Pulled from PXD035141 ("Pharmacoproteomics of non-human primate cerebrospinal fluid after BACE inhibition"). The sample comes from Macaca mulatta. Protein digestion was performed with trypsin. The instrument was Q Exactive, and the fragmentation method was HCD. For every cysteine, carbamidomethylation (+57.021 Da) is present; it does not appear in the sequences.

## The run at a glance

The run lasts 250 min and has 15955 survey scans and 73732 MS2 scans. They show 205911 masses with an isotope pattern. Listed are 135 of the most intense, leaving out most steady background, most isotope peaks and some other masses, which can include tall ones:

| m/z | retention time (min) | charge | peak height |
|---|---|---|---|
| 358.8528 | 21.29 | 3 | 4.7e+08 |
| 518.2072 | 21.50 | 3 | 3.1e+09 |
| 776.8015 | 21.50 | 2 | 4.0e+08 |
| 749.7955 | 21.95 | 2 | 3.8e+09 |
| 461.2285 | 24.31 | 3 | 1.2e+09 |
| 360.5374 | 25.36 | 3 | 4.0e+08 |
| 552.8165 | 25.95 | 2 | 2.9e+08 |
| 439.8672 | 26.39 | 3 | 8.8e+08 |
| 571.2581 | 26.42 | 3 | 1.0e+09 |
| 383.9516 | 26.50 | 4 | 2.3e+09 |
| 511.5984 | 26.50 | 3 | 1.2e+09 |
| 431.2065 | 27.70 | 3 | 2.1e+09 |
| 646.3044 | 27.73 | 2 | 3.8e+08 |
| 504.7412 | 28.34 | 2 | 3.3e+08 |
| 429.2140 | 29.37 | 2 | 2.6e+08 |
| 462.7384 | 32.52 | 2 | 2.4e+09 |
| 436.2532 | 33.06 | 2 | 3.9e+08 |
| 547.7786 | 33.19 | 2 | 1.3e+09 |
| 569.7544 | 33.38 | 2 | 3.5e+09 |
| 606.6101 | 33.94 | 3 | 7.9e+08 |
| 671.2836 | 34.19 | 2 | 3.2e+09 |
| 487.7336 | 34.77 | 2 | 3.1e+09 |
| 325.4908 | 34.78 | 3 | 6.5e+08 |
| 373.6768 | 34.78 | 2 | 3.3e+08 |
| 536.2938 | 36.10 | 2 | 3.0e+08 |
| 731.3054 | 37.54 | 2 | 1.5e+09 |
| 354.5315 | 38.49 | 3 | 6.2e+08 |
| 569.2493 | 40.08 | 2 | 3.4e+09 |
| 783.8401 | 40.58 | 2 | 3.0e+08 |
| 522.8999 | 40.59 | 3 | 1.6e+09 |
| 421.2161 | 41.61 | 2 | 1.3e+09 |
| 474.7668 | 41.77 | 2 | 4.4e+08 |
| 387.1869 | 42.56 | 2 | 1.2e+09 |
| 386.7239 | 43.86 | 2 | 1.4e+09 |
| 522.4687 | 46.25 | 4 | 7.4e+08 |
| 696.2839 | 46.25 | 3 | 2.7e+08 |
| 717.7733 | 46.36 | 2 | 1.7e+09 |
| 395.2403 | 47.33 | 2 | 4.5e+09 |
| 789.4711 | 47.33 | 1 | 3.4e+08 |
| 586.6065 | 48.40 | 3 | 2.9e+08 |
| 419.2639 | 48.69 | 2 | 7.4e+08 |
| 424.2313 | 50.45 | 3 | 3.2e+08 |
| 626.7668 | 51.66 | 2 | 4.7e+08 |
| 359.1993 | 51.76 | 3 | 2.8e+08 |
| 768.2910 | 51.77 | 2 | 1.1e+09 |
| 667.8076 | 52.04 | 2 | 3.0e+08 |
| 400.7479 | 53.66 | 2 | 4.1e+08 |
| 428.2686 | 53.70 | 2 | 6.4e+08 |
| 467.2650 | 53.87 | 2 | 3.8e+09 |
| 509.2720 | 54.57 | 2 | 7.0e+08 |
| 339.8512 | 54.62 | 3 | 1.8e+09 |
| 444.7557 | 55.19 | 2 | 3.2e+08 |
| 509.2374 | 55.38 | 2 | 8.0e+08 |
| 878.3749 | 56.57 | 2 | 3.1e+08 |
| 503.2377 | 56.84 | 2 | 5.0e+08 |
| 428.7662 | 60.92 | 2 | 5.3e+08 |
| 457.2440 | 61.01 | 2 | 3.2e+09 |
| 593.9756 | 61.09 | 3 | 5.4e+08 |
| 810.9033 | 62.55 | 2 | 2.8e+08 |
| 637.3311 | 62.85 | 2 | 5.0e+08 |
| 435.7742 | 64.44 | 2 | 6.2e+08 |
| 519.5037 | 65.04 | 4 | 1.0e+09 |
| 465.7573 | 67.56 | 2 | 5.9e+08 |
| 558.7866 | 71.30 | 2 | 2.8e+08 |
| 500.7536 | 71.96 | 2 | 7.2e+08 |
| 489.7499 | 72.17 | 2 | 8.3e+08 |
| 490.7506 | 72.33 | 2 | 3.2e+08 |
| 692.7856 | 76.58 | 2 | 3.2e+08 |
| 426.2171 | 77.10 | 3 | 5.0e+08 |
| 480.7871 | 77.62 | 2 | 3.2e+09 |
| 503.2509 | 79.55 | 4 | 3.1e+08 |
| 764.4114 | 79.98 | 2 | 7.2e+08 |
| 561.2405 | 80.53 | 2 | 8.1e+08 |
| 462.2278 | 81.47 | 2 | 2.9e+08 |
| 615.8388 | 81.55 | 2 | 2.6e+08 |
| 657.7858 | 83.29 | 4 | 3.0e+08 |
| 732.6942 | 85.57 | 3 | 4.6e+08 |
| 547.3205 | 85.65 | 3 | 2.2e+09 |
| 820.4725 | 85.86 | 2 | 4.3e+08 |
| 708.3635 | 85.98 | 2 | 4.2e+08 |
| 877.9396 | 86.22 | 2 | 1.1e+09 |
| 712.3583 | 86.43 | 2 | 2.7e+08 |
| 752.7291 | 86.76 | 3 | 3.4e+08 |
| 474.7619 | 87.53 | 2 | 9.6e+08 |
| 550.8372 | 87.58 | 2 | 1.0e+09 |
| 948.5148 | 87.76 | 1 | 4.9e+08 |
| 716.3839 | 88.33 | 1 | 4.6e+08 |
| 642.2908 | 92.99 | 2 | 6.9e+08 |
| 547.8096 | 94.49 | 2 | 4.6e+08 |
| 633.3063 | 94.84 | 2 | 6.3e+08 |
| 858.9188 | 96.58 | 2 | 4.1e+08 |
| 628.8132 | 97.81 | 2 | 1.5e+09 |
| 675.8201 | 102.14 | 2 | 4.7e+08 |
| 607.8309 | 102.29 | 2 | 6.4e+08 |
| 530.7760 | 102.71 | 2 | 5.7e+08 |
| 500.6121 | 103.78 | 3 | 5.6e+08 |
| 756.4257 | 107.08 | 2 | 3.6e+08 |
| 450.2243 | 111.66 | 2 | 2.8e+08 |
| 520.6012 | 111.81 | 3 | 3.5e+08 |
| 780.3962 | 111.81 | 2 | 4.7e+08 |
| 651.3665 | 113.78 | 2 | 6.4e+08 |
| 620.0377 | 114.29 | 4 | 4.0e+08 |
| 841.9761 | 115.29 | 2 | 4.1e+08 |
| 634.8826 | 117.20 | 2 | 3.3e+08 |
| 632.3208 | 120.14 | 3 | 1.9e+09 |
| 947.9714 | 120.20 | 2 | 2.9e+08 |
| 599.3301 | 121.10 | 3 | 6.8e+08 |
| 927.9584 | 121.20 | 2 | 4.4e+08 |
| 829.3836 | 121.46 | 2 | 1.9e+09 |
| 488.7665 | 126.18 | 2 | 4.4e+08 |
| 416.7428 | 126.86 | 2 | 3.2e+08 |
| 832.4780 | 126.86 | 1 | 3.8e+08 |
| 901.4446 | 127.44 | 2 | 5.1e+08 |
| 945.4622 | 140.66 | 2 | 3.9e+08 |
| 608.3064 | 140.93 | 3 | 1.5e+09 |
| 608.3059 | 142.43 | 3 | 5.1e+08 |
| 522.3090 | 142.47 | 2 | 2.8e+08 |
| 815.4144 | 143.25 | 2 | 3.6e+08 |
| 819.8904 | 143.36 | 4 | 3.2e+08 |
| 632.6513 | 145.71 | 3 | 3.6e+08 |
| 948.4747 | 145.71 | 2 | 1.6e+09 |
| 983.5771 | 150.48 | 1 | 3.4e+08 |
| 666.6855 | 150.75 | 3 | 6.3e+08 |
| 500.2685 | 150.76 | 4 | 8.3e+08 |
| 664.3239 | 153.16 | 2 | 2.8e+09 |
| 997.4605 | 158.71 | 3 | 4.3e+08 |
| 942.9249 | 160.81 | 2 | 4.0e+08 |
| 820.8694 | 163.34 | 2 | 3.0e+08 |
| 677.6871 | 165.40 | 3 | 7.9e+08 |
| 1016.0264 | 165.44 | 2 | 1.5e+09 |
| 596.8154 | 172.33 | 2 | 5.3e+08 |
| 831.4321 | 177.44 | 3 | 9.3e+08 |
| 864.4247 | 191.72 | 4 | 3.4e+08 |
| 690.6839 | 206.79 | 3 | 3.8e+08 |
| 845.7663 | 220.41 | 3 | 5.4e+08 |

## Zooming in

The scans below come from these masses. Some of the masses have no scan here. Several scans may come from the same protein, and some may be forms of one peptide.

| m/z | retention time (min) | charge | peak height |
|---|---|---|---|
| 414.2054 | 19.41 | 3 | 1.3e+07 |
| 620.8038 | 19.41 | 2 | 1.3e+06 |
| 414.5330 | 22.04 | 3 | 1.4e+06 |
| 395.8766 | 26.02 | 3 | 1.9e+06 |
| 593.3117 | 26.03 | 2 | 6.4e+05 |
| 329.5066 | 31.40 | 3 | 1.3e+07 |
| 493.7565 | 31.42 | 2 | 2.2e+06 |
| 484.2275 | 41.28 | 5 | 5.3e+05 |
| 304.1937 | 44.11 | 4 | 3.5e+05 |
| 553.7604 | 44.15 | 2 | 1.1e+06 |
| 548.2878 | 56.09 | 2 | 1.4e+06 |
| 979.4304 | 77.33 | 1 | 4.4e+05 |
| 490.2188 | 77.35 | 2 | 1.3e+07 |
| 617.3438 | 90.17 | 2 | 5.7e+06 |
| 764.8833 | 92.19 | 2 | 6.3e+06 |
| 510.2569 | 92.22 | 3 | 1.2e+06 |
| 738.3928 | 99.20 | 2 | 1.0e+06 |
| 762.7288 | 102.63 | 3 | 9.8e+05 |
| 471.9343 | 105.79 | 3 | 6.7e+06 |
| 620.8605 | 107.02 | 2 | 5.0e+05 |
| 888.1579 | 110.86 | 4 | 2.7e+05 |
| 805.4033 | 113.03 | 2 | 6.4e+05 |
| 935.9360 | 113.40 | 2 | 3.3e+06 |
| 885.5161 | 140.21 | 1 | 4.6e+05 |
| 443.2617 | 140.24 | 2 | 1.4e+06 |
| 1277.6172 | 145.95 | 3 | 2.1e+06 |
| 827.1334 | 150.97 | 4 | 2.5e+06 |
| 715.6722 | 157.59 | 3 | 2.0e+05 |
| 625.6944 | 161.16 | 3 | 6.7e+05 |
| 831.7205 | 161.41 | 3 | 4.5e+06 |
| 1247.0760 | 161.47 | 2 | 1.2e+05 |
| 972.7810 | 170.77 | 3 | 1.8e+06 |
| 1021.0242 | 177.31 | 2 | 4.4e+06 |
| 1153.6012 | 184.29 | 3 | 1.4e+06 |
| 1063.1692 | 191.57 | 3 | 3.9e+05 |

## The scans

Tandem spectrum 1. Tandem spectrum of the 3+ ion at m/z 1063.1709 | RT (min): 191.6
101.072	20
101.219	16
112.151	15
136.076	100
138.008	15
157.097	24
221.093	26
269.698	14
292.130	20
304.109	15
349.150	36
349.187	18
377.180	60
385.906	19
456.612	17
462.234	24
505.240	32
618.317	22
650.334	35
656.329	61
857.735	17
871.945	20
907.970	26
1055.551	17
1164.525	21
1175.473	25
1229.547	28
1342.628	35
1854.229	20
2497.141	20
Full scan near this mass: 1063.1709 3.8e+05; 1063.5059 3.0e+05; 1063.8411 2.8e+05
Ranking:
1. (carb)-LGYQLIEGNQVLHSFTAVCQDDGTWHR: 40%
What each peak is:
101.072	20	imm(Q)
101.219	16	n/a
112.151	15	n/a
136.076	100	imm(Y)
138.008	15	n/a
157.097	24	b(1)
221.093	26	int(GY)
269.698	14	n/a
292.130	20	int(YQ)
304.109	15	n/a
349.150	36	int(GYQ)
349.187	18	a(3)
377.180	60	b(3)
385.906	19	n/a
456.612	17	n/a
462.234	24	int(GYQL)
505.240	32	b(4)
618.317	22	b(5)
650.334	35	n/a
656.329	61	y(5)
857.735	17	n/a
871.945	20	b(15)^2
907.970	26	n/a
1055.551	17	n/a
1164.525	21	y(20)^2
1175.473	25	n/a
1229.547	28	n/a
1342.628	35	n/a
1854.229	20	n/a
2497.141	20	n/a

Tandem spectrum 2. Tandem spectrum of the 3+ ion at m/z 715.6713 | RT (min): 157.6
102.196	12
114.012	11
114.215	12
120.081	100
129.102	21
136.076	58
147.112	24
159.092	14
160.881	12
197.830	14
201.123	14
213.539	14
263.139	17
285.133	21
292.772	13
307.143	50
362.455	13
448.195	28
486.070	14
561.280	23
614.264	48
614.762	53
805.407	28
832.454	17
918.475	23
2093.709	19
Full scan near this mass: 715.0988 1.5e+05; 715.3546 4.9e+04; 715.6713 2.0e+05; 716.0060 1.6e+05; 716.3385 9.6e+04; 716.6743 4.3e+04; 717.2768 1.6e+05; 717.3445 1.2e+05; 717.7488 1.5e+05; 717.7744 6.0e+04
Ranking:
1. FHYLPFLPSTEDIYDCK: 90%
What each peak is:
102.196	12	n/a
114.012	11	n/a
114.215	12	n/a
120.081	100	imm(F)
129.102	21	y(1)-H2O
136.076	58	imm(Y)
147.112	24	y(1)
159.092	14	n/a
160.881	12	n/a
197.830	14	n/a
201.123	14	n/a
213.539	14	n/a
263.139	17	n/a
285.133	21	b(2)
292.772	13	n/a
307.143	50	y(2)
362.455	13	n/a
448.195	28	b(3)
486.070	14	n/a
561.280	23	b(4)
614.264	48	y(10)^2
614.762	53	y(10)^2+i
805.407	28	b(6)
832.454	17	n/a
918.475	23	b(7)
2093.709	19	n/a

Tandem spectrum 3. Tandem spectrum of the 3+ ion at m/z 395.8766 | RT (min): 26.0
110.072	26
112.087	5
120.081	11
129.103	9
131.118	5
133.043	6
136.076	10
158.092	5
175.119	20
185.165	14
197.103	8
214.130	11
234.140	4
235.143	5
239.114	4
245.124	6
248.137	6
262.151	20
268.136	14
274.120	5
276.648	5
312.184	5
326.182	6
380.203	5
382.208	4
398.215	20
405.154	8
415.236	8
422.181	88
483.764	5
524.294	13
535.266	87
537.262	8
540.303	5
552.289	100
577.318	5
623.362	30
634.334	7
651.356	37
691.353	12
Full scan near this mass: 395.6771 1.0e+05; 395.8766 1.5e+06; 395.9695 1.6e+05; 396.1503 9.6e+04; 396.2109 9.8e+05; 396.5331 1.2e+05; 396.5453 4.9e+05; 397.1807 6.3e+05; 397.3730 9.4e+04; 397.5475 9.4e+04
Ranking:
1. GRPSPGVLCSR: 99%
What each peak is:
110.072	26	n/a
112.087	5	imm(R-NH3)
120.081	11	n/a
129.103	9	n/a
131.118	5	n/a
133.043	6	imm(C(cam))
136.076	10	n/a
158.092	5	y(1)-NH3
175.119	20	y(1)
185.165	14	n/a
197.103	8	b(2)-NH3
214.130	11	b(2)
234.140	4	n/a
235.143	5	n/a
239.114	4	n/a
245.124	6	y(2)-NH3
248.137	6	b(5)^2
262.151	20	y(2)
268.136	14	y(4)^2
274.120	5	int(LC)
276.648	5	b(6)^2
312.184	5	n/a
326.182	6	b(7)^2
380.203	5	b(4)-H2O
382.208	4	n/a
398.215	20	b(4)
405.154	8	y(3)-NH3
415.236	8	n/a
422.181	88	y(3)
483.764	5	n/a
524.294	13	a(6)
535.266	87	y(4)
537.262	8	n/a
540.303	5	n/a
552.289	100	b(6)
577.318	5	n/a
623.362	30	a(7)
634.334	7	y(5)
651.356	37	b(7)
691.353	12	y(6)

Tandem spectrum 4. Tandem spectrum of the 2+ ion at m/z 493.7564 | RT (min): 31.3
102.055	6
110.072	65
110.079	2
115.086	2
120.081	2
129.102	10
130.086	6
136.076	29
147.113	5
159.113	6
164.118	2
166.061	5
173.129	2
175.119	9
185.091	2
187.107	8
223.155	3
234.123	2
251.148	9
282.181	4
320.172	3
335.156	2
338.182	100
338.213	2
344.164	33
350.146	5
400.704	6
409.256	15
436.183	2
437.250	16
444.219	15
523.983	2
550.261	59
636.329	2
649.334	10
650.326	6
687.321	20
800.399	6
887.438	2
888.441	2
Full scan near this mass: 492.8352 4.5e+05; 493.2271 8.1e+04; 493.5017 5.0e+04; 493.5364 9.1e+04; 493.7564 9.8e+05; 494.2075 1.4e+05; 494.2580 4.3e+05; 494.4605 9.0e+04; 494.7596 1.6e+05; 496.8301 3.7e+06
Ranking:
1. VSIHPDYR: 99%
What each peak is:
102.055	6	n/a
110.072	65	imm(H)
110.079	2	n/a
115.086	2	n/a
120.081	2	n/a
129.102	10	n/a
130.086	6	n/a
136.076	29	imm(Y)
147.113	5	n/a
159.113	6	a(2)
164.118	2	n/a
166.061	5	n/a
173.129	2	n/a
175.119	9	y(1)
185.091	2	n/a
187.107	8	b(2)
223.155	3	int(IH-CO)
234.123	2	n/a
251.148	9	int(IH)
282.181	4	b(3)-H2O
320.172	3	y(2)-H2O
335.156	2	y(5)-H2O^2
338.182	100	y(2)
338.213	2	n/a
344.164	33	y(5)^2
350.146	5	int(HPD)
400.704	6	y(6)^2
409.256	15	a(4)
436.183	2	y(3)-NH3
437.250	16	b(4)
444.219	15	y(7)^2
523.983	2	n/a
550.261	59	y(4)
636.329	2	n/a
649.334	10	b(6)
650.326	6	n/a
687.321	20	y(5)
800.399	6	y(6)
887.438	2	y(7)
888.441	2	n/a

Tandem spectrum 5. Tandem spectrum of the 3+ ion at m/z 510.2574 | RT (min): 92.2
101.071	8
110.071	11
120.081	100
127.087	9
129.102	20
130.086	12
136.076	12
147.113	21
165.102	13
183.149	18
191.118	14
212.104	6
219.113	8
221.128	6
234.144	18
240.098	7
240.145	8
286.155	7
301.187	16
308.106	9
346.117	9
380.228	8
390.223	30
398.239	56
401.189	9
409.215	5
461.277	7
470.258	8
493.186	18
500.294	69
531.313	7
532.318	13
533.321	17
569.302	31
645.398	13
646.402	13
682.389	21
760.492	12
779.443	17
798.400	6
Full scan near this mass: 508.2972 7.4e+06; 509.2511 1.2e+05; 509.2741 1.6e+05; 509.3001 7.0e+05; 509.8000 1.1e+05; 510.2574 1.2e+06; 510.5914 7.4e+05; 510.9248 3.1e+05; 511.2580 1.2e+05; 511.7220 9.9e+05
Ranking:
1. FCGQLGSPLGNPPGK: 99%
What each peak is:
101.071	8	imm(Q)
110.071	11	n/a
120.081	100	imm(F)
127.087	9	n/a
129.102	20	y(1)-H2O
130.086	12	y(1)-NH3
136.076	12	n/a
147.113	21	y(1)
165.102	13	n/a
183.149	18	n/a
191.118	14	n/a
212.104	6	int(NP)
219.113	8	n/a
221.128	6	n/a
234.144	18	n/a
240.098	7	n/a
240.145	8	n/a
286.155	7	n/a
301.187	16	y(3)
308.106	9	b(2)
346.117	9	int(CGQ)
380.228	8	y(4)-H2O
390.223	30	y(8)^2
398.239	56	y(4)
401.189	9	n/a
409.215	5	n/a
461.277	7	n/a
470.258	8	n/a
493.186	18	b(4)
500.294	69	n/a
531.313	7	n/a
532.318	13	n/a
533.321	17	n/a
569.302	31	y(6)
645.398	13	n/a
646.402	13	n/a
682.389	21	y(7)
760.492	12	n/a
779.443	17	y(8)
798.400	6	n/a

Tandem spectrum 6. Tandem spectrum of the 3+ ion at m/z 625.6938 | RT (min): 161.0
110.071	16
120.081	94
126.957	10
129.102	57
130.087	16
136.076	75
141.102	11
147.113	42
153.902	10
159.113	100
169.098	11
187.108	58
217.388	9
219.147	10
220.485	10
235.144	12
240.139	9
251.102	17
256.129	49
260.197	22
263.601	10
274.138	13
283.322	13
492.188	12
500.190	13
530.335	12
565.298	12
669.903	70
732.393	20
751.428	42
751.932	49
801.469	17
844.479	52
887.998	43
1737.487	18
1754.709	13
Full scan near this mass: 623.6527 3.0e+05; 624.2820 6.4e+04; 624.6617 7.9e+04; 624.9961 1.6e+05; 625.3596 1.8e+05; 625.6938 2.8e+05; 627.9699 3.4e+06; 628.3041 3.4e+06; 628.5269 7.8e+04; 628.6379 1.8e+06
Ranking:
1. VSSVYPLDRLEIELLK picked at isotope +1: 90%
What each peak is:
110.071	16	n/a
120.081	94	n/a
126.957	10	n/a
129.102	57	y(1)-H2O
130.087	16	y(1)-NH3
136.076	75	imm(Y)
141.102	11	n/a
147.113	42	y(1)
153.902	10	n/a
159.113	100	a(2)
169.098	11	b(2)-H2O
187.108	58	b(2)
217.388	9	n/a
219.147	10	n/a
220.485	10	n/a
235.144	12	n/a
240.139	9	n/a
251.102	17	n/a
256.129	49	b(3)-H2O
260.197	22	y(2)
263.601	10	n/a
274.138	13	b(3)
283.322	13	n/a
492.188	12	n/a
500.190	13	n/a
530.335	12	n/a
565.298	12	n/a
669.903	70	y(11)^2
732.393	20	n/a
751.428	42	y(12)^2
751.932	49	y(12)^2+i
801.469	17	n/a
844.479	52	y(14)^2
887.998	43	y(15)^2
1737.487	18	n/a
1754.709	13	n/a

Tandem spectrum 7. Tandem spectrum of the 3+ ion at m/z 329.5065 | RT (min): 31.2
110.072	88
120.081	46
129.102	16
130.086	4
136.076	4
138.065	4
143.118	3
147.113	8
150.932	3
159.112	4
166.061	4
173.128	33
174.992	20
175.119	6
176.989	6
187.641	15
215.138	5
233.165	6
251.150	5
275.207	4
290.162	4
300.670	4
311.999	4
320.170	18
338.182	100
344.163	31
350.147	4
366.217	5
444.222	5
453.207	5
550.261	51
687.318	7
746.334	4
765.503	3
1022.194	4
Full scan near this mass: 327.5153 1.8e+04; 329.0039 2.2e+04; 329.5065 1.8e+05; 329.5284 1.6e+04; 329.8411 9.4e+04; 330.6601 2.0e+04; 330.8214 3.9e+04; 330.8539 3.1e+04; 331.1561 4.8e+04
Same neutral mass as scan 4, in a different charge state and at about the same time. Recurring here: scan 4's y(1), y(2), y(4), y(5), y(5)^2 and y(7)^2.
Ranking:
1. VSIHPDYR: 99%
What each peak is:
110.072	88	imm(H)
120.081	46	n/a
129.102	16	n/a
130.086	4	n/a
136.076	4	imm(Y)
138.065	4	n/a
143.118	3	n/a
147.113	8	n/a
150.932	3	n/a
159.112	4	a(2)
166.061	4	n/a
173.128	33	n/a
174.992	20	n/a
175.119	6	y(1)
176.989	6	n/a
187.641	15	n/a
215.138	5	n/a
233.165	6	n/a
251.150	5	int(IH)
275.207	4	n/a
290.162	4	n/a
300.670	4	n/a
311.999	4	n/a
320.170	18	y(2)-H2O
338.182	100	y(2)
344.163	31	y(5)^2
350.147	4	int(HPD)
366.217	5	n/a
444.222	5	y(7)^2
453.207	5	y(3)
550.261	51	y(4)
687.318	7	y(5)
746.334	4	n/a
765.503	3	n/a
1022.194	4	n/a

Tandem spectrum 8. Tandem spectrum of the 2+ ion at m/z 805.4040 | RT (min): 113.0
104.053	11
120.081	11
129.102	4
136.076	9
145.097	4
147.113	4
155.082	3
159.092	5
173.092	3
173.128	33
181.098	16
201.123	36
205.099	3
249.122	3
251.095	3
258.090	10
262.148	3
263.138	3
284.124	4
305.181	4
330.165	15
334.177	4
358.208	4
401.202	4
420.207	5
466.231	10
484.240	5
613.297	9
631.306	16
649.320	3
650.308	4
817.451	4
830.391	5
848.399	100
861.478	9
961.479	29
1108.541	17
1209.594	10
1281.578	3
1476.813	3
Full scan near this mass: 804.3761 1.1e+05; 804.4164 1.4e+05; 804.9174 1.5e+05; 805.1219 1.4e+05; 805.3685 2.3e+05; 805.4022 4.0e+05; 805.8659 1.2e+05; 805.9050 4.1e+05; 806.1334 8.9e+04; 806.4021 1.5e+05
Ranking:
1. SLEATFIPTTEDTGK: 99%
What each peak is:
104.053	11	n/a
120.081	11	imm(F)
129.102	4	y(1)-H2O
136.076	9	n/a
145.097	4	int(AT-CO)
147.113	4	y(1)
155.082	3	int(AT-H2O)
159.092	5	n/a
173.092	3	int(AT)
173.128	33	a(2)
181.098	16	n/a
201.123	36	b(2)
205.099	3	n/a
249.122	3	int(TF)
251.095	3	n/a
258.090	10	n/a
262.148	3	n/a
263.138	3	n/a
284.124	4	n/a
305.181	4	y(3)
330.165	15	b(3)
334.177	4	n/a
358.208	4	n/a
401.202	4	b(4)
420.207	5	y(4)
466.231	10	n/a
484.240	5	b(5)-H2O
613.297	9	n/a
631.306	16	b(6)-H2O
649.320	3	b(6)
650.308	4	n/a
817.451	4	n/a
830.391	5	y(8)-H2O
848.399	100	y(8)
861.478	9	n/a
961.479	29	y(9)
1108.541	17	y(10)
1209.594	10	y(11)
1281.578	3	n/a
1476.813	3	n/a

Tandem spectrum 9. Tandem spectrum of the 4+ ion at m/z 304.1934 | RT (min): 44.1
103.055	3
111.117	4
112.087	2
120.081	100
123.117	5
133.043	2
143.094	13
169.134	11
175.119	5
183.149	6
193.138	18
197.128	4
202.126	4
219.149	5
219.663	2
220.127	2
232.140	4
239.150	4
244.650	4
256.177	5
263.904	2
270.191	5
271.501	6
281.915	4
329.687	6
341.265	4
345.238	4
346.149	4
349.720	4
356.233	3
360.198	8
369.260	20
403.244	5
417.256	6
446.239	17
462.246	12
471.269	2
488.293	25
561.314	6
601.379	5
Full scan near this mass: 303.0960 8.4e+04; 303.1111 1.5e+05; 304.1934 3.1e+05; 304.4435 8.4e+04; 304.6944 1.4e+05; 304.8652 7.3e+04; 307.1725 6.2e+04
Ranking:
1. FVRLPIANRK: 99%
What each peak is:
103.055	3	n/a
111.117	4	n/a
112.087	2	imm(R-NH3)
120.081	100	imm(F)
123.117	5	n/a
133.043	2	n/a
143.094	13	n/a
169.134	11	n/a
175.119	5	n/a
183.149	6	n/a
193.138	18	n/a
197.128	4	n/a
202.126	4	b(3)^2
219.149	5	a(2)
219.663	2	n/a
220.127	2	n/a
232.140	4	n/a
239.150	4	n/a
244.650	4	y(4)^2
256.177	5	int(VR)
263.904	2	n/a
270.191	5	int(RL)
271.501	6	n/a
281.915	4	n/a
329.687	6	n/a
341.265	4	n/a
345.238	4	n/a
346.149	4	n/a
349.720	4	y(6)^2
356.233	3	y(9)^3
360.198	8	n/a
369.260	20	int(VRL)
403.244	5	b(3)
417.256	6	y(3)
446.239	17	n/a
462.246	12	n/a
471.269	2	y(4)-NH3
488.293	25	y(4)
561.314	6	n/a
601.379	5	y(5)

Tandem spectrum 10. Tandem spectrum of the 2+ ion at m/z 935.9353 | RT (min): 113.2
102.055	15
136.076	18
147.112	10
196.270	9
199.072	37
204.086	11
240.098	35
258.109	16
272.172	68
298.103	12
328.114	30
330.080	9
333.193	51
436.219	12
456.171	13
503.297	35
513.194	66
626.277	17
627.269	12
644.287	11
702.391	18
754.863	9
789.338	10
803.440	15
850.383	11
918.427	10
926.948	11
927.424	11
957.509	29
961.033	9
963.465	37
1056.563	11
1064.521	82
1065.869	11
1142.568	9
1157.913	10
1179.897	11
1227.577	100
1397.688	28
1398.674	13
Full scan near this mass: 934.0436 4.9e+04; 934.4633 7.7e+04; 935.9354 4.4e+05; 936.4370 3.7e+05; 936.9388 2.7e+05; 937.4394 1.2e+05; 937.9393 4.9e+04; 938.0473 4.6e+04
Ranking:
1. ESEQGLYTCTAQGIWK: 99%
What each peak is:
102.055	15	a(1)
136.076	18	imm(Y)
147.112	10	y(1)
196.270	9	n/a
199.072	37	b(2)-H2O
204.086	11	n/a
240.098	35	int(EQ-H2O)
258.109	16	int(EQ)
272.172	68	n/a
298.103	12	n/a
328.114	30	b(3)-H2O
330.080	9	n/a
333.193	51	y(2)
436.219	12	n/a
456.171	13	b(4)-H2O
503.297	35	y(4)
513.194	66	b(5)-H2O
626.277	17	b(6)-H2O
627.269	12	b(6)-NH3
644.287	11	b(6)
702.391	18	y(6)
754.863	9	y(13)-NH3^2
789.338	10	b(7)-H2O
803.440	15	y(7)
850.383	11	n/a
918.427	10	n/a
926.948	11	n/a
927.424	11	precursor-NH3^2
957.509	29	n/a
961.033	9	n/a
963.465	37	y(8)
1056.563	11	n/a
1064.521	82	y(9)
1065.869	11	n/a
1142.568	9	n/a
1157.913	10	n/a
1179.897	11	n/a
1227.577	100	y(10)
1397.688	28	y(12)
1398.674	13	n/a

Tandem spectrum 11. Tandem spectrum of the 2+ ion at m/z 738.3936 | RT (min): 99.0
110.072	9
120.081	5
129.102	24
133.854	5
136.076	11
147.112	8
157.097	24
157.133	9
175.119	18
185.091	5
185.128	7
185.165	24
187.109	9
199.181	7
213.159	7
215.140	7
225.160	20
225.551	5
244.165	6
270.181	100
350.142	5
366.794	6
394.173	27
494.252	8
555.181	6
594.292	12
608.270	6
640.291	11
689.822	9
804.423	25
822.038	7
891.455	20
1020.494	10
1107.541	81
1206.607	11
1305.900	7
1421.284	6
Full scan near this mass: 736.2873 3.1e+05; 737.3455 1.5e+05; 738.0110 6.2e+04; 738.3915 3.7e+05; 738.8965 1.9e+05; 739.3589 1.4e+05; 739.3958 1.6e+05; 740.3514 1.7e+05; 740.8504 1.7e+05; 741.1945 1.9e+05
Ranking:
1. GVLVSESPITVSCK: 99%
What each peak is:
110.072	9	n/a
120.081	5	n/a
129.102	24	a(2)
133.854	5	n/a
136.076	11	n/a
147.112	8	y(1)
157.097	24	b(2)
157.133	9	n/a
175.119	18	n/a
185.091	5	int(SP)
185.128	7	n/a
185.165	24	int(VL-CO)
187.109	9	int(VS)
199.181	7	n/a
213.159	7	int(VL)
215.140	7	int(IT)
225.160	20	n/a
225.551	5	n/a
244.165	6	n/a
270.181	100	b(3)
350.142	5	n/a
366.794	6	n/a
394.173	27	y(3)
494.252	8	n/a
555.181	6	n/a
594.292	12	y(5)
608.270	6	n/a
640.291	11	n/a
689.822	9	n/a
804.423	25	y(7)
822.038	7	n/a
891.455	20	y(8)
1020.494	10	y(9)
1107.541	81	y(10)
1206.607	11	y(11)
1305.900	7	n/a
1421.284	6	n/a

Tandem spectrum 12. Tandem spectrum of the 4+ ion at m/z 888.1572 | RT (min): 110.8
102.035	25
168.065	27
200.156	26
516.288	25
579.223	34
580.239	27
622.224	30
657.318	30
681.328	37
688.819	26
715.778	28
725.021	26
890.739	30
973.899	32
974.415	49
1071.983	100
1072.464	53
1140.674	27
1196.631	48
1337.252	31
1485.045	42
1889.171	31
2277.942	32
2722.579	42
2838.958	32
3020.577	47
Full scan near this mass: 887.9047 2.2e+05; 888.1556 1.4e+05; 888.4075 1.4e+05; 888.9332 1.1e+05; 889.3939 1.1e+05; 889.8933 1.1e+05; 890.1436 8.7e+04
Ranking:
1. VRNEGTTSTLTMNPVSFGNEHSYLCTATCGSR picked at isotope +2: 30%
What each peak is:
102.035	25	n/a
168.065	27	n/a
200.156	26	n/a
516.288	25	n/a
579.223	34	n/a
580.239	27	y(5)
622.224	30	n/a
657.318	30	b(6)
681.328	37	n/a
688.819	26	n/a
715.778	28	n/a
725.021	26	n/a
890.739	30	n/a
973.899	32	y(17)^2
974.415	49	n/a
1071.983	100	y(19)^2
1072.464	53	n/a
1140.674	27	n/a
1196.631	48	n/a
1337.252	31	n/a
1485.045	42	n/a
1889.171	31	n/a
2277.942	32	n/a
2722.579	42	n/a
2838.958	32	n/a
3020.577	47	n/a

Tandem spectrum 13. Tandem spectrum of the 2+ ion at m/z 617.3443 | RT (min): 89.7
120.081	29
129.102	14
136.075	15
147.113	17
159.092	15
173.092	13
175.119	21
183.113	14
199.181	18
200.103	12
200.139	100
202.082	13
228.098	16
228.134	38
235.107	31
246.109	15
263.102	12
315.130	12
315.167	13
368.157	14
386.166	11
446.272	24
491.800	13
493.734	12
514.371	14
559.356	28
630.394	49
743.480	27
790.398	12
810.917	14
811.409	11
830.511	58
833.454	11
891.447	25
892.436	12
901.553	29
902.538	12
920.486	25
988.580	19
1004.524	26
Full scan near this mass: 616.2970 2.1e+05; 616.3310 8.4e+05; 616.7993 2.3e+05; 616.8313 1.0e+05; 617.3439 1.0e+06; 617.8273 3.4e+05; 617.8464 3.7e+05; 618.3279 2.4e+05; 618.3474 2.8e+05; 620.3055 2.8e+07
Ranking:
1. SGTSASLAITGLR: 99%
What each peak is:
120.081	29	n/a
129.102	14	n/a
136.075	15	n/a
147.113	17	n/a
159.092	15	n/a
173.092	13	n/a
175.119	21	y(1)
183.113	14	n/a
199.181	18	n/a
200.103	12	n/a
200.139	100	n/a
202.082	13	n/a
228.098	16	b(3)-H2O
228.134	38	n/a
235.107	31	n/a
246.109	15	b(3)
263.102	12	n/a
315.130	12	b(4)-H2O
315.167	13	n/a
368.157	14	n/a
386.166	11	b(5)-H2O
446.272	24	y(4)
491.800	13	n/a
493.734	12	n/a
514.371	14	n/a
559.356	28	y(5)
630.394	49	y(6)
743.480	27	y(7)
790.398	12	n/a
810.917	14	n/a
811.409	11	n/a
830.511	58	y(8)
833.454	11	n/a
891.447	25	n/a
892.436	12	n/a
901.553	29	y(9)
902.538	12	n/a
920.486	25	n/a
988.580	19	y(10)
1004.524	26	n/a

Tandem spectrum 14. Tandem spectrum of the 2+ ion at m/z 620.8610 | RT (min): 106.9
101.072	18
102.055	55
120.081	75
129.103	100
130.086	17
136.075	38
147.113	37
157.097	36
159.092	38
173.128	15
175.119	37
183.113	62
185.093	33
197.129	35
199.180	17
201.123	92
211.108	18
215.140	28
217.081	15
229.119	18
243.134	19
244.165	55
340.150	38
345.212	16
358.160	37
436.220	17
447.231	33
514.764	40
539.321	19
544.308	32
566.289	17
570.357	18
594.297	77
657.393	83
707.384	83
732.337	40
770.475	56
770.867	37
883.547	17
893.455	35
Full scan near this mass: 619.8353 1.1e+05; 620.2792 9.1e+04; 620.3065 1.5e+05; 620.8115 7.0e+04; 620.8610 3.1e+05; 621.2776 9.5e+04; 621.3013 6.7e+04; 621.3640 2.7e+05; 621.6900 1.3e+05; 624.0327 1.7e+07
Ranking:
1. EVELIIQATPK: 99%
What each peak is:
101.072	18	imm(Q)
102.055	55	a(1)
120.081	75	n/a
129.103	100	y(1)-H2O
130.086	17	y(1)-NH3
136.075	38	n/a
147.113	37	y(1)
157.097	36	n/a
159.092	38	n/a
173.128	15	n/a
175.119	37	n/a
183.113	62	n/a
185.093	33	n/a
197.129	35	n/a
199.180	17	n/a
201.123	92	a(2)
211.108	18	b(2)-H2O
215.140	28	n/a
217.081	15	n/a
229.119	18	b(2)
243.134	19	n/a
244.165	55	y(2)
340.150	38	b(3)-H2O
345.212	16	y(3)
358.160	37	b(3)
436.220	17	n/a
447.231	33	n/a
514.764	40	n/a
539.321	19	n/a
544.308	32	y(5)
566.289	17	n/a
570.357	18	n/a
594.297	77	n/a
657.393	83	y(6)
707.384	83	n/a
732.337	40	n/a
770.475	56	y(7)
770.867	37	n/a
883.547	17	n/a
893.455	35	n/a

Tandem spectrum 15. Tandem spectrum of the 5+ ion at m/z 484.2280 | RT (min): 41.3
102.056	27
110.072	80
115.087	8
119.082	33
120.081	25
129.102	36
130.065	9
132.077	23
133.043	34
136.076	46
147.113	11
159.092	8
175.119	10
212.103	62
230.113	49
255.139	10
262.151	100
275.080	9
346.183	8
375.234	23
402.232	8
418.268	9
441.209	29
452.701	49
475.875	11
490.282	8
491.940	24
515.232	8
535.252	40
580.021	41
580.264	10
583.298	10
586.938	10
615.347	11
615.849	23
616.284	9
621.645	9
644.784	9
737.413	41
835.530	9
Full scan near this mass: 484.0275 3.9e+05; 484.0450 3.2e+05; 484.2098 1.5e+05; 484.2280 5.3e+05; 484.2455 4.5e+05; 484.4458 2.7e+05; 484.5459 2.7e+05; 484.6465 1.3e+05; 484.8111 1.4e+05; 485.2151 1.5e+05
Ranking:
1. VSREDAGIYHCVATNAHGTDSR picked at isotope +1: 55%
What each peak is:
102.056	27	imm(E)
110.072	80	imm(H)
115.087	8	n/a
119.082	33	n/a
120.081	25	n/a
129.102	36	n/a
130.065	9	n/a
132.077	23	n/a
133.043	34	imm(C(cam))
136.076	46	imm(Y)
147.113	11	n/a
159.092	8	n/a
175.119	10	y(1)
212.103	62	n/a
230.113	49	n/a
255.139	10	n/a
262.151	100	y(2)
275.080	9	n/a
346.183	8	n/a
375.234	23	n/a
402.232	8	n/a
418.268	9	n/a
441.209	29	n/a
452.701	49	n/a
475.875	11	y(13)^3
490.282	8	n/a
491.940	24	n/a
515.232	8	y(10)^2
535.252	40	y(5)
580.021	41	n/a
580.264	10	n/a
583.298	10	n/a
586.938	10	y(16)^3
615.347	11	n/a
615.849	23	n/a
616.284	9	n/a
621.645	9	n/a
644.784	9	b(11)^2
737.413	41	n/a
835.530	9	n/a

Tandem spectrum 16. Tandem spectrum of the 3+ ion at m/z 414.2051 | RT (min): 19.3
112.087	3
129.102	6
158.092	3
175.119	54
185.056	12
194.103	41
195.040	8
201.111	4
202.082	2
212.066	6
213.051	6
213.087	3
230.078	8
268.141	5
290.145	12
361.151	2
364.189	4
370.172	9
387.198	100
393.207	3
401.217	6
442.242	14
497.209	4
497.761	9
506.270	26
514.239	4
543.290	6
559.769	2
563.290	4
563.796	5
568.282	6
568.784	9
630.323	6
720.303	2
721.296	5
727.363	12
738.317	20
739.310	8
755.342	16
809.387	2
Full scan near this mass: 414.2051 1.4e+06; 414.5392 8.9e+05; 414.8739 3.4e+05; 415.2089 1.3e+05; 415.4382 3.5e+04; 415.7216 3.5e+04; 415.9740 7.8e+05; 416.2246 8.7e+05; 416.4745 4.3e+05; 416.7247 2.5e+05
Ranking:
1. DNQRPSGVPDR: 99%
What each peak is:
112.087	3	imm(R-NH3)
129.102	6	n/a
158.092	3	y(1)-NH3
175.119	54	y(1)
185.056	12	n/a
194.103	41	y(3)^2
195.040	8	n/a
201.111	4	n/a
202.082	2	a(2)
212.066	6	b(2)-H2O
213.051	6	b(2)-NH3
213.087	3	int(PD)
230.078	8	b(2)
268.141	5	n/a
290.145	12	y(2)
361.151	2	n/a
364.189	4	y(7)^2
370.172	9	y(3)-NH3
387.198	100	y(3)
393.207	3	n/a
401.217	6	n/a
442.242	14	y(8)^2
497.209	4	b(4)-NH3
497.761	9	y(9)-NH3^2
506.270	26	y(9)^2
514.239	4	b(4)
543.290	6	y(5)
559.769	2	n/a
563.290	4	y(10)^2
563.796	5	y(10)^2+i
568.282	6	n/a
568.784	9	n/a
630.323	6	y(6)
720.303	2	n/a
721.296	5	n/a
727.363	12	y(7)
738.317	20	b(7)-NH3
739.310	8	n/a
755.342	16	b(7)
809.387	2	n/a

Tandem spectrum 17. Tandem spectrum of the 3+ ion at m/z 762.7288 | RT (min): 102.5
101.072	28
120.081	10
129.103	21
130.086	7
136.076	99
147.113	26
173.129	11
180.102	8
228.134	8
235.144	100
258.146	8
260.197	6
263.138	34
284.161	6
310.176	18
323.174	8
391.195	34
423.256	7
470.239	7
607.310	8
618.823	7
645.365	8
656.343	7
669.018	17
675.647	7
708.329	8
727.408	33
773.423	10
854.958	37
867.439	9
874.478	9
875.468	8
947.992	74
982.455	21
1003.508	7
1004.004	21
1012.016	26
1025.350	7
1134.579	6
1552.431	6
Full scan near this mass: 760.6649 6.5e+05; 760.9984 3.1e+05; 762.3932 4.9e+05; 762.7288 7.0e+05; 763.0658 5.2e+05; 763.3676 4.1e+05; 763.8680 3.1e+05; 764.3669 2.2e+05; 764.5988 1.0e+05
Ranking:
1. YVQWYQQRPGSAPTTVIYK picked at isotope +1: 90%
What each peak is:
101.072	28	imm(Q)
120.081	10	n/a
129.103	21	y(1)-H2O
130.086	7	y(1)-NH3
136.076	99	imm(Y)
147.113	26	y(1)
173.129	11	n/a
180.102	8	n/a
228.134	8	int(VQ)
235.144	100	a(2)
258.146	8	n/a
260.197	6	n/a
263.138	34	b(2)
284.161	6	n/a
310.176	18	y(2)
323.174	8	n/a
391.195	34	b(3)
423.256	7	y(3)
470.239	7	n/a
607.310	8	n/a
618.823	7	n/a
645.365	8	y(12)^2
656.343	7	n/a
669.018	17	n/a
675.647	7	n/a
708.329	8	n/a
727.408	33	n/a
773.423	10	y(14)^2
854.958	37	y(15)^2
867.439	9	n/a
874.478	9	n/a
875.468	8	n/a
947.992	74	y(16)^2
982.455	21	n/a
1003.508	7	y(17)-NH3^2
1004.004	21	y(17)-NH3^2+i
1012.016	26	y(17)^2
1025.350	7	n/a
1134.579	6	n/a
1552.431	6	n/a

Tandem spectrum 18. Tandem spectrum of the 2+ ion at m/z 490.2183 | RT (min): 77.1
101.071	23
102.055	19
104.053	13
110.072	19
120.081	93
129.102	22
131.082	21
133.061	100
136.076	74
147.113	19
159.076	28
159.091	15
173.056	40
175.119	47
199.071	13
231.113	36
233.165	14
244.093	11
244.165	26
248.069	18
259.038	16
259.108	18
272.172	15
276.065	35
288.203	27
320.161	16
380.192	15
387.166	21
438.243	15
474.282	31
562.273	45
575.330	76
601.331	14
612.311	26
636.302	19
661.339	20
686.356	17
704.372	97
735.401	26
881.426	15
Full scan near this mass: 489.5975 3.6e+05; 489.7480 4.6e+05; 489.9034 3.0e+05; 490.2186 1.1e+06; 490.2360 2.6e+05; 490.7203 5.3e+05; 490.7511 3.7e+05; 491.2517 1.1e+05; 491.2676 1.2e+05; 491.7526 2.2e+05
Ranking:
1. DCETWLR: 99%
What each peak is:
101.071	23	n/a
102.055	19	imm(E)
104.053	13	n/a
110.072	19	n/a
120.081	93	n/a
129.102	22	n/a
131.082	21	n/a
133.061	100	n/a
136.076	74	n/a
147.113	19	n/a
159.076	28	n/a
159.091	15	imm(W)
173.056	40	n/a
175.119	47	y(1)
199.071	13	n/a
231.113	36	n/a
233.165	14	n/a
244.093	11	n/a
244.165	26	n/a
248.069	18	a(2)
259.038	16	n/a
259.108	18	n/a
272.172	15	n/a
276.065	35	b(2)
288.203	27	y(2)
320.161	16	n/a
380.192	15	n/a
387.166	21	n/a
438.243	15	n/a
474.282	31	y(3)
562.273	45	n/a
575.330	76	y(4)
601.331	14	n/a
612.311	26	n/a
636.302	19	n/a
661.339	20	n/a
686.356	17	y(5)-H2O
704.372	97	y(5)
735.401	26	n/a
881.426	15	n/a

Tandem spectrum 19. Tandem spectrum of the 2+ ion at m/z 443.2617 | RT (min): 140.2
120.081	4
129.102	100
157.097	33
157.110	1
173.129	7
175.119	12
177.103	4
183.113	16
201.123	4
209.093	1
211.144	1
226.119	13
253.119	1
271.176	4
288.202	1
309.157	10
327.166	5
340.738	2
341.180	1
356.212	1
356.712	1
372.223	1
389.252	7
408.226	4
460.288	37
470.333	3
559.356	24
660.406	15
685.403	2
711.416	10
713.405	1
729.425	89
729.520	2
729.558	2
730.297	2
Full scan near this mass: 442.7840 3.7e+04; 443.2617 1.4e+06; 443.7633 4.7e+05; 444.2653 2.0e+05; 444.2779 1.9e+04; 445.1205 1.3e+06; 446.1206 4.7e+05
Ranking:
1. QPTK(ac)TLR: 95%
What each peak is:
120.081	4	n/a
129.102	100	n/a
157.097	33	n/a
157.110	1	y(1)-H2O
173.129	7	n/a
175.119	12	y(1)
177.103	4	n/a
183.113	16	n/a
201.123	4	n/a
209.093	1	b(2)-NH3
211.144	1	n/a
226.119	13	b(2)
253.119	1	n/a
271.176	4	y(2)-NH3
288.202	1	y(2)
309.157	10	b(3)-H2O
327.166	5	b(3)
340.738	2	n/a
341.180	1	n/a
356.212	1	n/a
356.712	1	n/a
372.223	1	y(3)-NH3
389.252	7	y(3)
408.226	4	n/a
460.288	37	n/a
470.333	3	n/a
559.356	24	y(4)
660.406	15	y(5)
685.403	2	n/a
711.416	10	n/a
713.405	1	n/a
729.425	89	n/a
729.520	2	n/a
729.558	2	n/a
730.297	2	n/a

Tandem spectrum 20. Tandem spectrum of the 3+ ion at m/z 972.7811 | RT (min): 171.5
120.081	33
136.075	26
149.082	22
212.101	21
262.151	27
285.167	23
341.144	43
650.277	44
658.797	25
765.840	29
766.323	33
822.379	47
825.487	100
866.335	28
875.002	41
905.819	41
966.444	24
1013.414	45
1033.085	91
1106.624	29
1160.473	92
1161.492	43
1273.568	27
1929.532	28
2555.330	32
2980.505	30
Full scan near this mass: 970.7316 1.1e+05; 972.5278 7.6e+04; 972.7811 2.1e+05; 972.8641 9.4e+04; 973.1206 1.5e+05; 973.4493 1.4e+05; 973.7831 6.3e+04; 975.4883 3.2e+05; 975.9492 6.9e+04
Ranking:
1. QRPPDFDTSSNAVDLLFFTDESGDSR: 90%
What each peak is:
120.081	33	imm(F)
136.075	26	n/a
149.082	22	n/a
212.101	21	n/a
262.151	27	y(2)
285.167	23	b(2)
341.144	43	n/a
650.277	44	y(6)
658.797	25	b(12)^2
765.840	29	b(14)^2
766.323	33	n/a
822.379	47	b(15)^2
825.487	100	n/a
866.335	28	y(8)
875.002	41	n/a
905.819	41	n/a
966.444	24	n/a
1013.414	45	y(9)
1033.085	91	n/a
1106.624	29	n/a
1160.473	92	y(10)
1161.492	43	n/a
1273.568	27	y(11)
1929.532	28	n/a
2555.330	32	n/a
2980.505	30	n/a

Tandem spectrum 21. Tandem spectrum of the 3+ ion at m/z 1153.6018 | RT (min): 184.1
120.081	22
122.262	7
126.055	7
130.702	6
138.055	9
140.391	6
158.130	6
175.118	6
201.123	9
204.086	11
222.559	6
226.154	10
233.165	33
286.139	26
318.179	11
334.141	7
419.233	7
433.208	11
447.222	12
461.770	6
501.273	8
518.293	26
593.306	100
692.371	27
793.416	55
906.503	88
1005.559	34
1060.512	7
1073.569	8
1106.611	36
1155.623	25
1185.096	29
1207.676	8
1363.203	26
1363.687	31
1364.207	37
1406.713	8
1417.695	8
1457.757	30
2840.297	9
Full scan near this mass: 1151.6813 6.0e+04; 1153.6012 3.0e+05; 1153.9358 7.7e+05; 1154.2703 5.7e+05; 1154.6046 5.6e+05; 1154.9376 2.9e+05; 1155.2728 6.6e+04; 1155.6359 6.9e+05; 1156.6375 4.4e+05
Ranking:
1. LFGEVTSPLFPKPYPNSFETTTVITVPTGYR: 90%
What each peak is:
120.081	22	imm(F)
122.262	7	n/a
126.055	7	n/a
130.702	6	n/a
138.055	9	n/a
140.391	6	n/a
158.130	6	n/a
175.118	6	y(1)
201.123	9	int(VT)
204.086	11	n/a
222.559	6	n/a
226.154	10	int(PK)
233.165	33	a(2)
286.139	26	int(GEV)
318.179	11	b(3)
334.141	7	n/a
419.233	7	n/a
433.208	11	int(FGEV)
447.222	12	b(4)
461.770	6	n/a
501.273	8	n/a
518.293	26	n/a
593.306	100	y(5)
692.371	27	y(6)
793.416	55	y(7)
906.503	88	y(8)
1005.559	34	y(9)
1060.512	7	n/a
1073.569	8	b(10)-H2O
1106.611	36	y(10)
1155.623	25	n/a
1185.096	29	n/a
1207.676	8	y(11)
1363.203	26	y(24)^2
1363.687	31	n/a
1364.207	37	n/a
1406.713	8	y(25)^2
1417.695	8	n/a
1457.757	30	n/a
2840.297	9	n/a

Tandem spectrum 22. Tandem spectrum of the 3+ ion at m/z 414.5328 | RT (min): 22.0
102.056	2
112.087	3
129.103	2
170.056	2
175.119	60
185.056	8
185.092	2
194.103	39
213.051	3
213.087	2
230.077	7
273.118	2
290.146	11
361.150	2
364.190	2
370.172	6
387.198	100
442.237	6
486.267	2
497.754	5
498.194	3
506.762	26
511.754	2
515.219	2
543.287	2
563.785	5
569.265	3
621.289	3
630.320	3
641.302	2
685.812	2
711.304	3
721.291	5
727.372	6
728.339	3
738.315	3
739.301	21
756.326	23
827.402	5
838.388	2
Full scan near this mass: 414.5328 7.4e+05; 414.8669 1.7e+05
Compared with scan 16, this peptide measures about 0.98 Da heavier. Recurring here: scan 16's y(2), y(3), y(3)^2, y(5), y(6), y(7), y(7)^2 and y(8)^2. Moved by the same mass, divided by the ion's charge: that scan's b(4) to 515.219, b(7) to 756.326, y(9)^2 to 506.762, y(10)^2 to 563.785.
Ranking:
1. DNQ(deam)RPSGVPDR: 99%
What each peak is:
102.056	2	n/a
112.087	3	imm(R-NH3)
129.103	2	n/a
170.056	2	n/a
175.119	60	y(1)
185.056	8	n/a
185.092	2	int(PS)
194.103	39	y(3)^2
213.051	3	b(2)-NH3
213.087	2	int(PD)
230.077	7	b(2)
273.118	2	y(2)-NH3
290.146	11	y(2)
361.150	2	n/a
364.190	2	y(7)^2
370.172	6	y(3)-NH3
387.198	100	y(3)
442.237	6	y(8)^2
486.267	2	y(4)
497.754	5	y(9)-H2O^2
498.194	3	b(4)-NH3
506.762	26	y(9)^2
511.754	2	n/a
515.219	2	b(4)
543.287	2	y(5)
563.785	5	y(10)^2
569.265	3	n/a
621.289	3	n/a
630.320	3	y(6)
641.302	2	n/a
685.812	2	n/a
711.304	3	n/a
721.291	5	n/a
727.372	6	y(7)
728.339	3	n/a
738.315	3	b(7)-H2O
739.301	21	b(7)-NH3
756.326	23	b(7)
827.402	5	n/a
838.388	2	n/a

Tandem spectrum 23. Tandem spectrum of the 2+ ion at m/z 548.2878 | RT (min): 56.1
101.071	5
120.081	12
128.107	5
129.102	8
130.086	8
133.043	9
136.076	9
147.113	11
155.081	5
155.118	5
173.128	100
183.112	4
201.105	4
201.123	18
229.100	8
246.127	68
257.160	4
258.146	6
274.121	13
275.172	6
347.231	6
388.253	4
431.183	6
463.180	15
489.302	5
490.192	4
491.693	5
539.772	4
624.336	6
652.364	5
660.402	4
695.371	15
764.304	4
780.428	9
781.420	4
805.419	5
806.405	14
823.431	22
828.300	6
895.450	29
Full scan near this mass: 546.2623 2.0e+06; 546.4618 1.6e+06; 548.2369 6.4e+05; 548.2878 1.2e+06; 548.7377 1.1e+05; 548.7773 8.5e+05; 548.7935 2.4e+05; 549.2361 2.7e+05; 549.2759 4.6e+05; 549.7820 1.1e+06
Ranking:
1. SIDGAYTIQK: 99%
What each peak is:
101.071	5	imm(Q)
120.081	12	n/a
128.107	5	n/a
129.102	8	y(1)-H2O
130.086	8	y(1)-NH3
133.043	9	n/a
136.076	9	imm(Y)
147.113	11	y(1)
155.081	5	n/a
155.118	5	n/a
173.128	100	a(2)
183.112	4	b(2)-H2O
201.105	4	n/a
201.123	18	b(2)
229.100	8	n/a
246.127	68	n/a
257.160	4	y(2)-H2O
258.146	6	y(2)-NH3
274.121	13	n/a
275.172	6	y(2)
347.231	6	n/a
388.253	4	y(3)
431.183	6	n/a
463.180	15	n/a
489.302	5	y(4)
490.192	4	n/a
491.693	5	n/a
539.772	4	precursor-NH3^2
624.336	6	n/a
652.364	5	y(5)
660.402	4	n/a
695.371	15	n/a
764.304	4	n/a
780.428	9	y(7)
781.420	4	n/a
805.419	5	n/a
806.405	14	n/a
823.431	22	n/a
828.300	6	n/a
895.450	29	y(8)
Probable co-eluting peptide: CIQANYSLK, charge 2, m/z 548.78; its peaks: b(2) 274.121, y(3) 347.231, y(5) 624.336, y(6) 695.371, y(7) 823.431

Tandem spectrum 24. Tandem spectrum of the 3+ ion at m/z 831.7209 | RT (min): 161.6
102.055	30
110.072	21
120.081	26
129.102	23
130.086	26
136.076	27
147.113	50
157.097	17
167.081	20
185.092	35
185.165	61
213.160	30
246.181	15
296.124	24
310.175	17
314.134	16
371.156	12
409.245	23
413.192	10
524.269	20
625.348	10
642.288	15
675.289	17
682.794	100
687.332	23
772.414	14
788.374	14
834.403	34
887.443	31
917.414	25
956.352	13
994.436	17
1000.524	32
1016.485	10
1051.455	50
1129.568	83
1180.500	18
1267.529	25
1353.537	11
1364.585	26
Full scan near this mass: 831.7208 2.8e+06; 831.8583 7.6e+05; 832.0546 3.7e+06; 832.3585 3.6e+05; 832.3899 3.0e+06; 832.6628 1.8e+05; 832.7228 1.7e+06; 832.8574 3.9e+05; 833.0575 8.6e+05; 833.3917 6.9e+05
Ranking:
1. LVFQHFDLEPSEGCFYDYVK: 99%
What each peak is:
102.055	30	imm(E)
110.072	21	imm(H)
120.081	26	imm(F)
129.102	23	y(1)-H2O
130.086	26	y(1)-NH3
136.076	27	imm(Y)
147.113	50	y(1)
157.097	17	int(PS-CO)
167.081	20	int(PS-H2O)
185.092	35	int(PS)
185.165	61	a(2)
213.160	30	b(2)
246.181	15	y(2)
296.124	24	int(EPS-H2O)
310.175	17	n/a
314.134	16	int(EPS)
371.156	12	int(PSEG)
409.245	23	y(3)
413.192	10	int(FQH)
524.269	20	y(4)
625.348	10	b(5)
642.288	15	n/a
675.289	17	n/a
682.794	100	y(11)^2
687.332	23	y(5)
772.414	14	b(6)
788.374	14	n/a
834.403	34	y(6)
887.443	31	b(7)
917.414	25	n/a
956.352	13	n/a
994.436	17	y(7)
1000.524	32	b(8)
1016.485	10	n/a
1051.455	50	y(8)
1129.568	83	b(9)
1180.500	18	y(9)
1267.529	25	y(10)
1353.537	11	n/a
1364.585	26	y(11)

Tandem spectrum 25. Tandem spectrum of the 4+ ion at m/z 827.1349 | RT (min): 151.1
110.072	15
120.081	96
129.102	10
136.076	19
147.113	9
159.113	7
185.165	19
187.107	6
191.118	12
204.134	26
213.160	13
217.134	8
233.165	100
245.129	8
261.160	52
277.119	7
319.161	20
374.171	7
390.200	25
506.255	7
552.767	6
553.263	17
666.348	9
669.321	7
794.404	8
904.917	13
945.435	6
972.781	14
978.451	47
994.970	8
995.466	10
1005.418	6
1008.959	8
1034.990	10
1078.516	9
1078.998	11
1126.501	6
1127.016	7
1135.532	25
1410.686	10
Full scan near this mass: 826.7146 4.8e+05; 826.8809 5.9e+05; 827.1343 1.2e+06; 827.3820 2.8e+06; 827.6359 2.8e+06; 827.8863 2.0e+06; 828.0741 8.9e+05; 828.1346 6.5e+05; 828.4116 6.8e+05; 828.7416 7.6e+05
Ranking:
1. FLEPFEIDDHQQVHCPYDQLQIYAN(deam)GK: 90%
What each peak is:
110.072	15	imm(H)
120.081	96	imm(F)
129.102	10	y(1)-H2O
136.076	19	imm(Y)
147.113	9	y(1)
159.113	7	n/a
185.165	19	n/a
187.107	6	y(2)-NH3
191.118	12	n/a
204.134	26	y(2)
213.160	13	n/a
217.134	8	int(PF-CO)
233.165	100	a(2)
245.129	8	int(PF)
261.160	52	b(2)
277.119	7	int(FE)
319.161	20	y(3)
374.171	7	int(EPF)
390.200	25	b(3)
506.255	7	n/a
552.767	6	n/a
553.263	17	y(5)
666.348	9	y(6)
669.321	7	n/a
794.404	8	y(7)
904.917	13	n/a
945.435	6	n/a
972.781	14	b(23)^3
978.451	47	n/a
994.970	8	n/a
995.466	10	n/a
1005.418	6	n/a
1008.959	8	n/a
1034.990	10	n/a
1078.516	9	n/a
1078.998	11	n/a
1126.501	6	n/a
1127.016	7	n/a
1135.532	25	n/a
1410.686	10	y(12)

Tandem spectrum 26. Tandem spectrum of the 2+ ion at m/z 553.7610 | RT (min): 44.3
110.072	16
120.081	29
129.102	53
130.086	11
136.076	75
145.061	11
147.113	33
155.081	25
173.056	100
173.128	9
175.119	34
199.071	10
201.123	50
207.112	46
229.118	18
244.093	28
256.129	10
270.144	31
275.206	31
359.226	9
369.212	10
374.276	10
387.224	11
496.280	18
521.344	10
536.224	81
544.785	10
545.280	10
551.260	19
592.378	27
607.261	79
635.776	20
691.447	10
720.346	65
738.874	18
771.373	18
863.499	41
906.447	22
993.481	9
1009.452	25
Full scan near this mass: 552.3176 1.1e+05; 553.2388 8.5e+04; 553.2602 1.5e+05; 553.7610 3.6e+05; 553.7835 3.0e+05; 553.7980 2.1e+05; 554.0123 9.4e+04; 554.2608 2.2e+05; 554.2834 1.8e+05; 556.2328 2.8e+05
Ranking:
1. PGYELQEDR: 35%
What each peak is:
110.072	16	n/a
120.081	29	n/a
129.102	53	n/a
130.086	11	n/a
136.076	75	imm(Y)
145.061	11	n/a
147.113	33	n/a
155.081	25	b(2)
173.056	100	n/a
173.128	9	n/a
175.119	34	y(1)
199.071	10	n/a
201.123	50	n/a
207.112	46	n/a
229.118	18	n/a
244.093	28	n/a
256.129	10	n/a
270.144	31	n/a
275.206	31	n/a
359.226	9	n/a
369.212	10	n/a
374.276	10	n/a
387.224	11	n/a
496.280	18	n/a
521.344	10	n/a
536.224	81	n/a
544.785	10	n/a
545.280	10	n/a
551.260	19	n/a
592.378	27	n/a
607.261	79	n/a
635.776	20	n/a
691.447	10	n/a
720.346	65	n/a
738.874	18	n/a
771.373	18	y(6)-H2O
863.499	41	n/a
906.447	22	n/a
993.481	9	n/a
1009.452	25	y(8)

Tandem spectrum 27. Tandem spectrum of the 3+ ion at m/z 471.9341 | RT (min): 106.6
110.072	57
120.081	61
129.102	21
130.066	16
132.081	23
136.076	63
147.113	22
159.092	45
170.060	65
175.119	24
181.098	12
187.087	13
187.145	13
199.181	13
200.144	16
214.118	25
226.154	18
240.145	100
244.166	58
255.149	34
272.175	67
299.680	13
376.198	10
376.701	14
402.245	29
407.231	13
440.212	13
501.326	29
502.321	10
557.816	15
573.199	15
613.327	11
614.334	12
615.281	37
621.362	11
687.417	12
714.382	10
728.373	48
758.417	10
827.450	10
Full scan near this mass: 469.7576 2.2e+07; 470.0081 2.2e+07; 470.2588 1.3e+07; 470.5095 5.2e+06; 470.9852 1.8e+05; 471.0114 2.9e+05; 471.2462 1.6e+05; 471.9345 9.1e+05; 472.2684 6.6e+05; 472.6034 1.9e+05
Ranking:
1. WILTAAHTLYPK: 70%
2. WILTAAHTIYPK: 30%
What each peak is (first sequence):
110.072	57	imm(H)
120.081	61	n/a
129.102	21	y(1)-H2O
130.066	16	n/a
132.081	23	n/a
136.076	63	imm(Y)
147.113	22	y(1)
159.092	45	imm(W)
170.060	65	n/a
175.119	24	n/a
181.098	12	n/a
187.087	13	n/a
187.145	13	n/a
199.181	13	n/a
200.144	16	n/a
214.118	25	n/a
226.154	18	y(2)-H2O
240.145	100	n/a
244.166	58	y(2)
255.149	34	n/a
272.175	67	a(2)
299.680	13	n/a
376.198	10	n/a
376.701	14	n/a
402.245	29	n/a
407.231	13	y(3)
440.212	13	n/a
501.326	29	n/a
502.321	10	n/a
557.816	15	y(10)^2
573.199	15	n/a
613.327	11	n/a
614.334	12	n/a
615.281	37	n/a
621.362	11	y(5)
687.417	12	n/a
714.382	10	n/a
728.373	48	n/a
758.417	10	y(6)
827.450	10	n/a

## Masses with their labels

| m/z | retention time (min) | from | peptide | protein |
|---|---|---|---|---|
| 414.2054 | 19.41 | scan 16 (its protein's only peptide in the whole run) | DNQRPSGVPDR | Anti-quaternary epitope monoclonal antibody light chain (F1D891) (rests on one peptide) |
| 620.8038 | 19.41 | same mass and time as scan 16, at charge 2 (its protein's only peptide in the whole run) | DNQRPSGVPDR | Anti-quaternary epitope monoclonal antibody light chain (F1D891) (rests on one peptide) |
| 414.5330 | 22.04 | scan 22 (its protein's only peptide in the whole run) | DNQ(deam)RPSGVPDR | Anti-quaternary epitope monoclonal antibody light chain (F1D891) (rests on one peptide) |
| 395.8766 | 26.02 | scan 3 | GRPSPGVLCSR | ICAM5 |
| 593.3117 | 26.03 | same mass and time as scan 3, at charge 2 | GRPSPGVLCSR | ICAM5 |
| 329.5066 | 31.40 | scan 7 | VSIHPDYR | C1R |
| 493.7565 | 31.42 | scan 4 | VSIHPDYR | C1R |
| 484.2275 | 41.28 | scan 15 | VSREDAGIYHCVATNAHGTDSR picked at isotope +1 (uncertain) | ICAM5, if the peptide is right |
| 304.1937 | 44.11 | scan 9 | FVRLPIANRK | C1R |
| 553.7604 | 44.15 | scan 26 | PGYELQEDR (only a guess) | C1R, if the peptide is right |
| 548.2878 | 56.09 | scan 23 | SIDGAYTIQK | VCAM1 |
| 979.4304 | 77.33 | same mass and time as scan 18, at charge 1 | DCETWLR | C1R |
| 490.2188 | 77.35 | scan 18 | DCETWLR | C1R |
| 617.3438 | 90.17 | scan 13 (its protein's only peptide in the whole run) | SGTSASLAITGLR | Ig-like domain-containing protein (A0A1D5R940) (rests on one peptide) |
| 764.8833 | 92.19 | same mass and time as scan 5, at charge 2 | FCGQLGSPLGNPPGK | C1R |
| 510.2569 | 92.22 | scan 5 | FCGQLGSPLGNPPGK | C1R |
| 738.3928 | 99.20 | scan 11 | GVLVSESPITVSCK | VCAM1 |
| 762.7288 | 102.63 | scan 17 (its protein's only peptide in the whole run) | YVQWYQQRPGSAPTTVIYK picked at isotope +1 | Anti-quaternary epitope monoclonal antibody light chain (F1D891) (rests on one peptide) |
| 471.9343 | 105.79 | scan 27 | WILTAAHTLYPK (I or L uncertain) | C1R |
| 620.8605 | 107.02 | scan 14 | EVELIIQATPK | VCAM1 |
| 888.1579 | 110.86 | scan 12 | VRNEGTTSTLTMNPVSFGNEHSYLCTATCGSR picked at isotope +2 (only a guess) | VCAM1, if the peptide is right |
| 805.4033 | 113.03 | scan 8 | SLEATFIPTTEDTGK | VCAM1 |
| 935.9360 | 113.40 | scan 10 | ESEQGLYTCTAQGIWK | C1R |
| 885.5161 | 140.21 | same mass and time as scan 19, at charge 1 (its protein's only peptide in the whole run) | QPTK(ac)TLR | Uncharacterized protein (A0A5F7ZXD7) (rests on one peptide) |
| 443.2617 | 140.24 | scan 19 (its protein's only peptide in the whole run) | QPTK(ac)TLR | Uncharacterized protein (A0A5F7ZXD7) (rests on one peptide) |
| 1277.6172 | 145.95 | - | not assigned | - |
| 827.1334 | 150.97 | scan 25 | FLEPFEIDDHQQVHCPYDQLQIYAN(deam)GK | C1R |
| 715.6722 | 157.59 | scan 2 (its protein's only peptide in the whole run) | FHYLPFLPSTEDIYDCK | Mamu-DRA (rests on one peptide) |
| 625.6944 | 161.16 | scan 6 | VSSVYPLDRLEIELLK picked at isotope +1 | VCAM1 |
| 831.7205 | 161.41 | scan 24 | LVFQHFDLEPSEGCFYDYVK | C1R |
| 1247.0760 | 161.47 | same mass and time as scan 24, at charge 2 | LVFQHFDLEPSEGCFYDYVK | C1R |
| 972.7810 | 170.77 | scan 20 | QRPPDFDTSSNAVDLLFFTDESGDSR | C1R |
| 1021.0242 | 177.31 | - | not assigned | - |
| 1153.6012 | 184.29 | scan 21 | LFGEVTSPLFPKPYPNSFETTTVITVPTGYR | C1R |
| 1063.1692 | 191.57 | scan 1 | (carb)-LGYQLIEGNQVLHSFTAVCQDDGTWHR (only a guess) | C1R, if the peptide is right |

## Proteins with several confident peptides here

- Scans 4, 5, 7, 9, 10, 18, 20, 21, 24, 25 and 27: 10 peptides of Complement C1r subcomponent (C1R, F7DNJ5). These scans cover residues 28-58, 61-80, 91-105, 239-265, 274-299, 424-439, 499-510, 543-550 and 612-628 of its 708 residues. Scans 1 and 26 may belong here too.
- Scans 6, 8, 11, 14 and 23: 5 peptides of Vascular cell adhesion protein 1 (VCAM1, F6W7X9). These scans cover residues 413-442, 465-479, 591-601 and 648-657 of its 739 residues. Scan 12 may belong here too.
- Scans 16, 17 and 22: 2 peptides of Anti-quaternary epitope monoclonal antibody light chain (F1D891). These scans cover residues 39-68 of its 141 residues.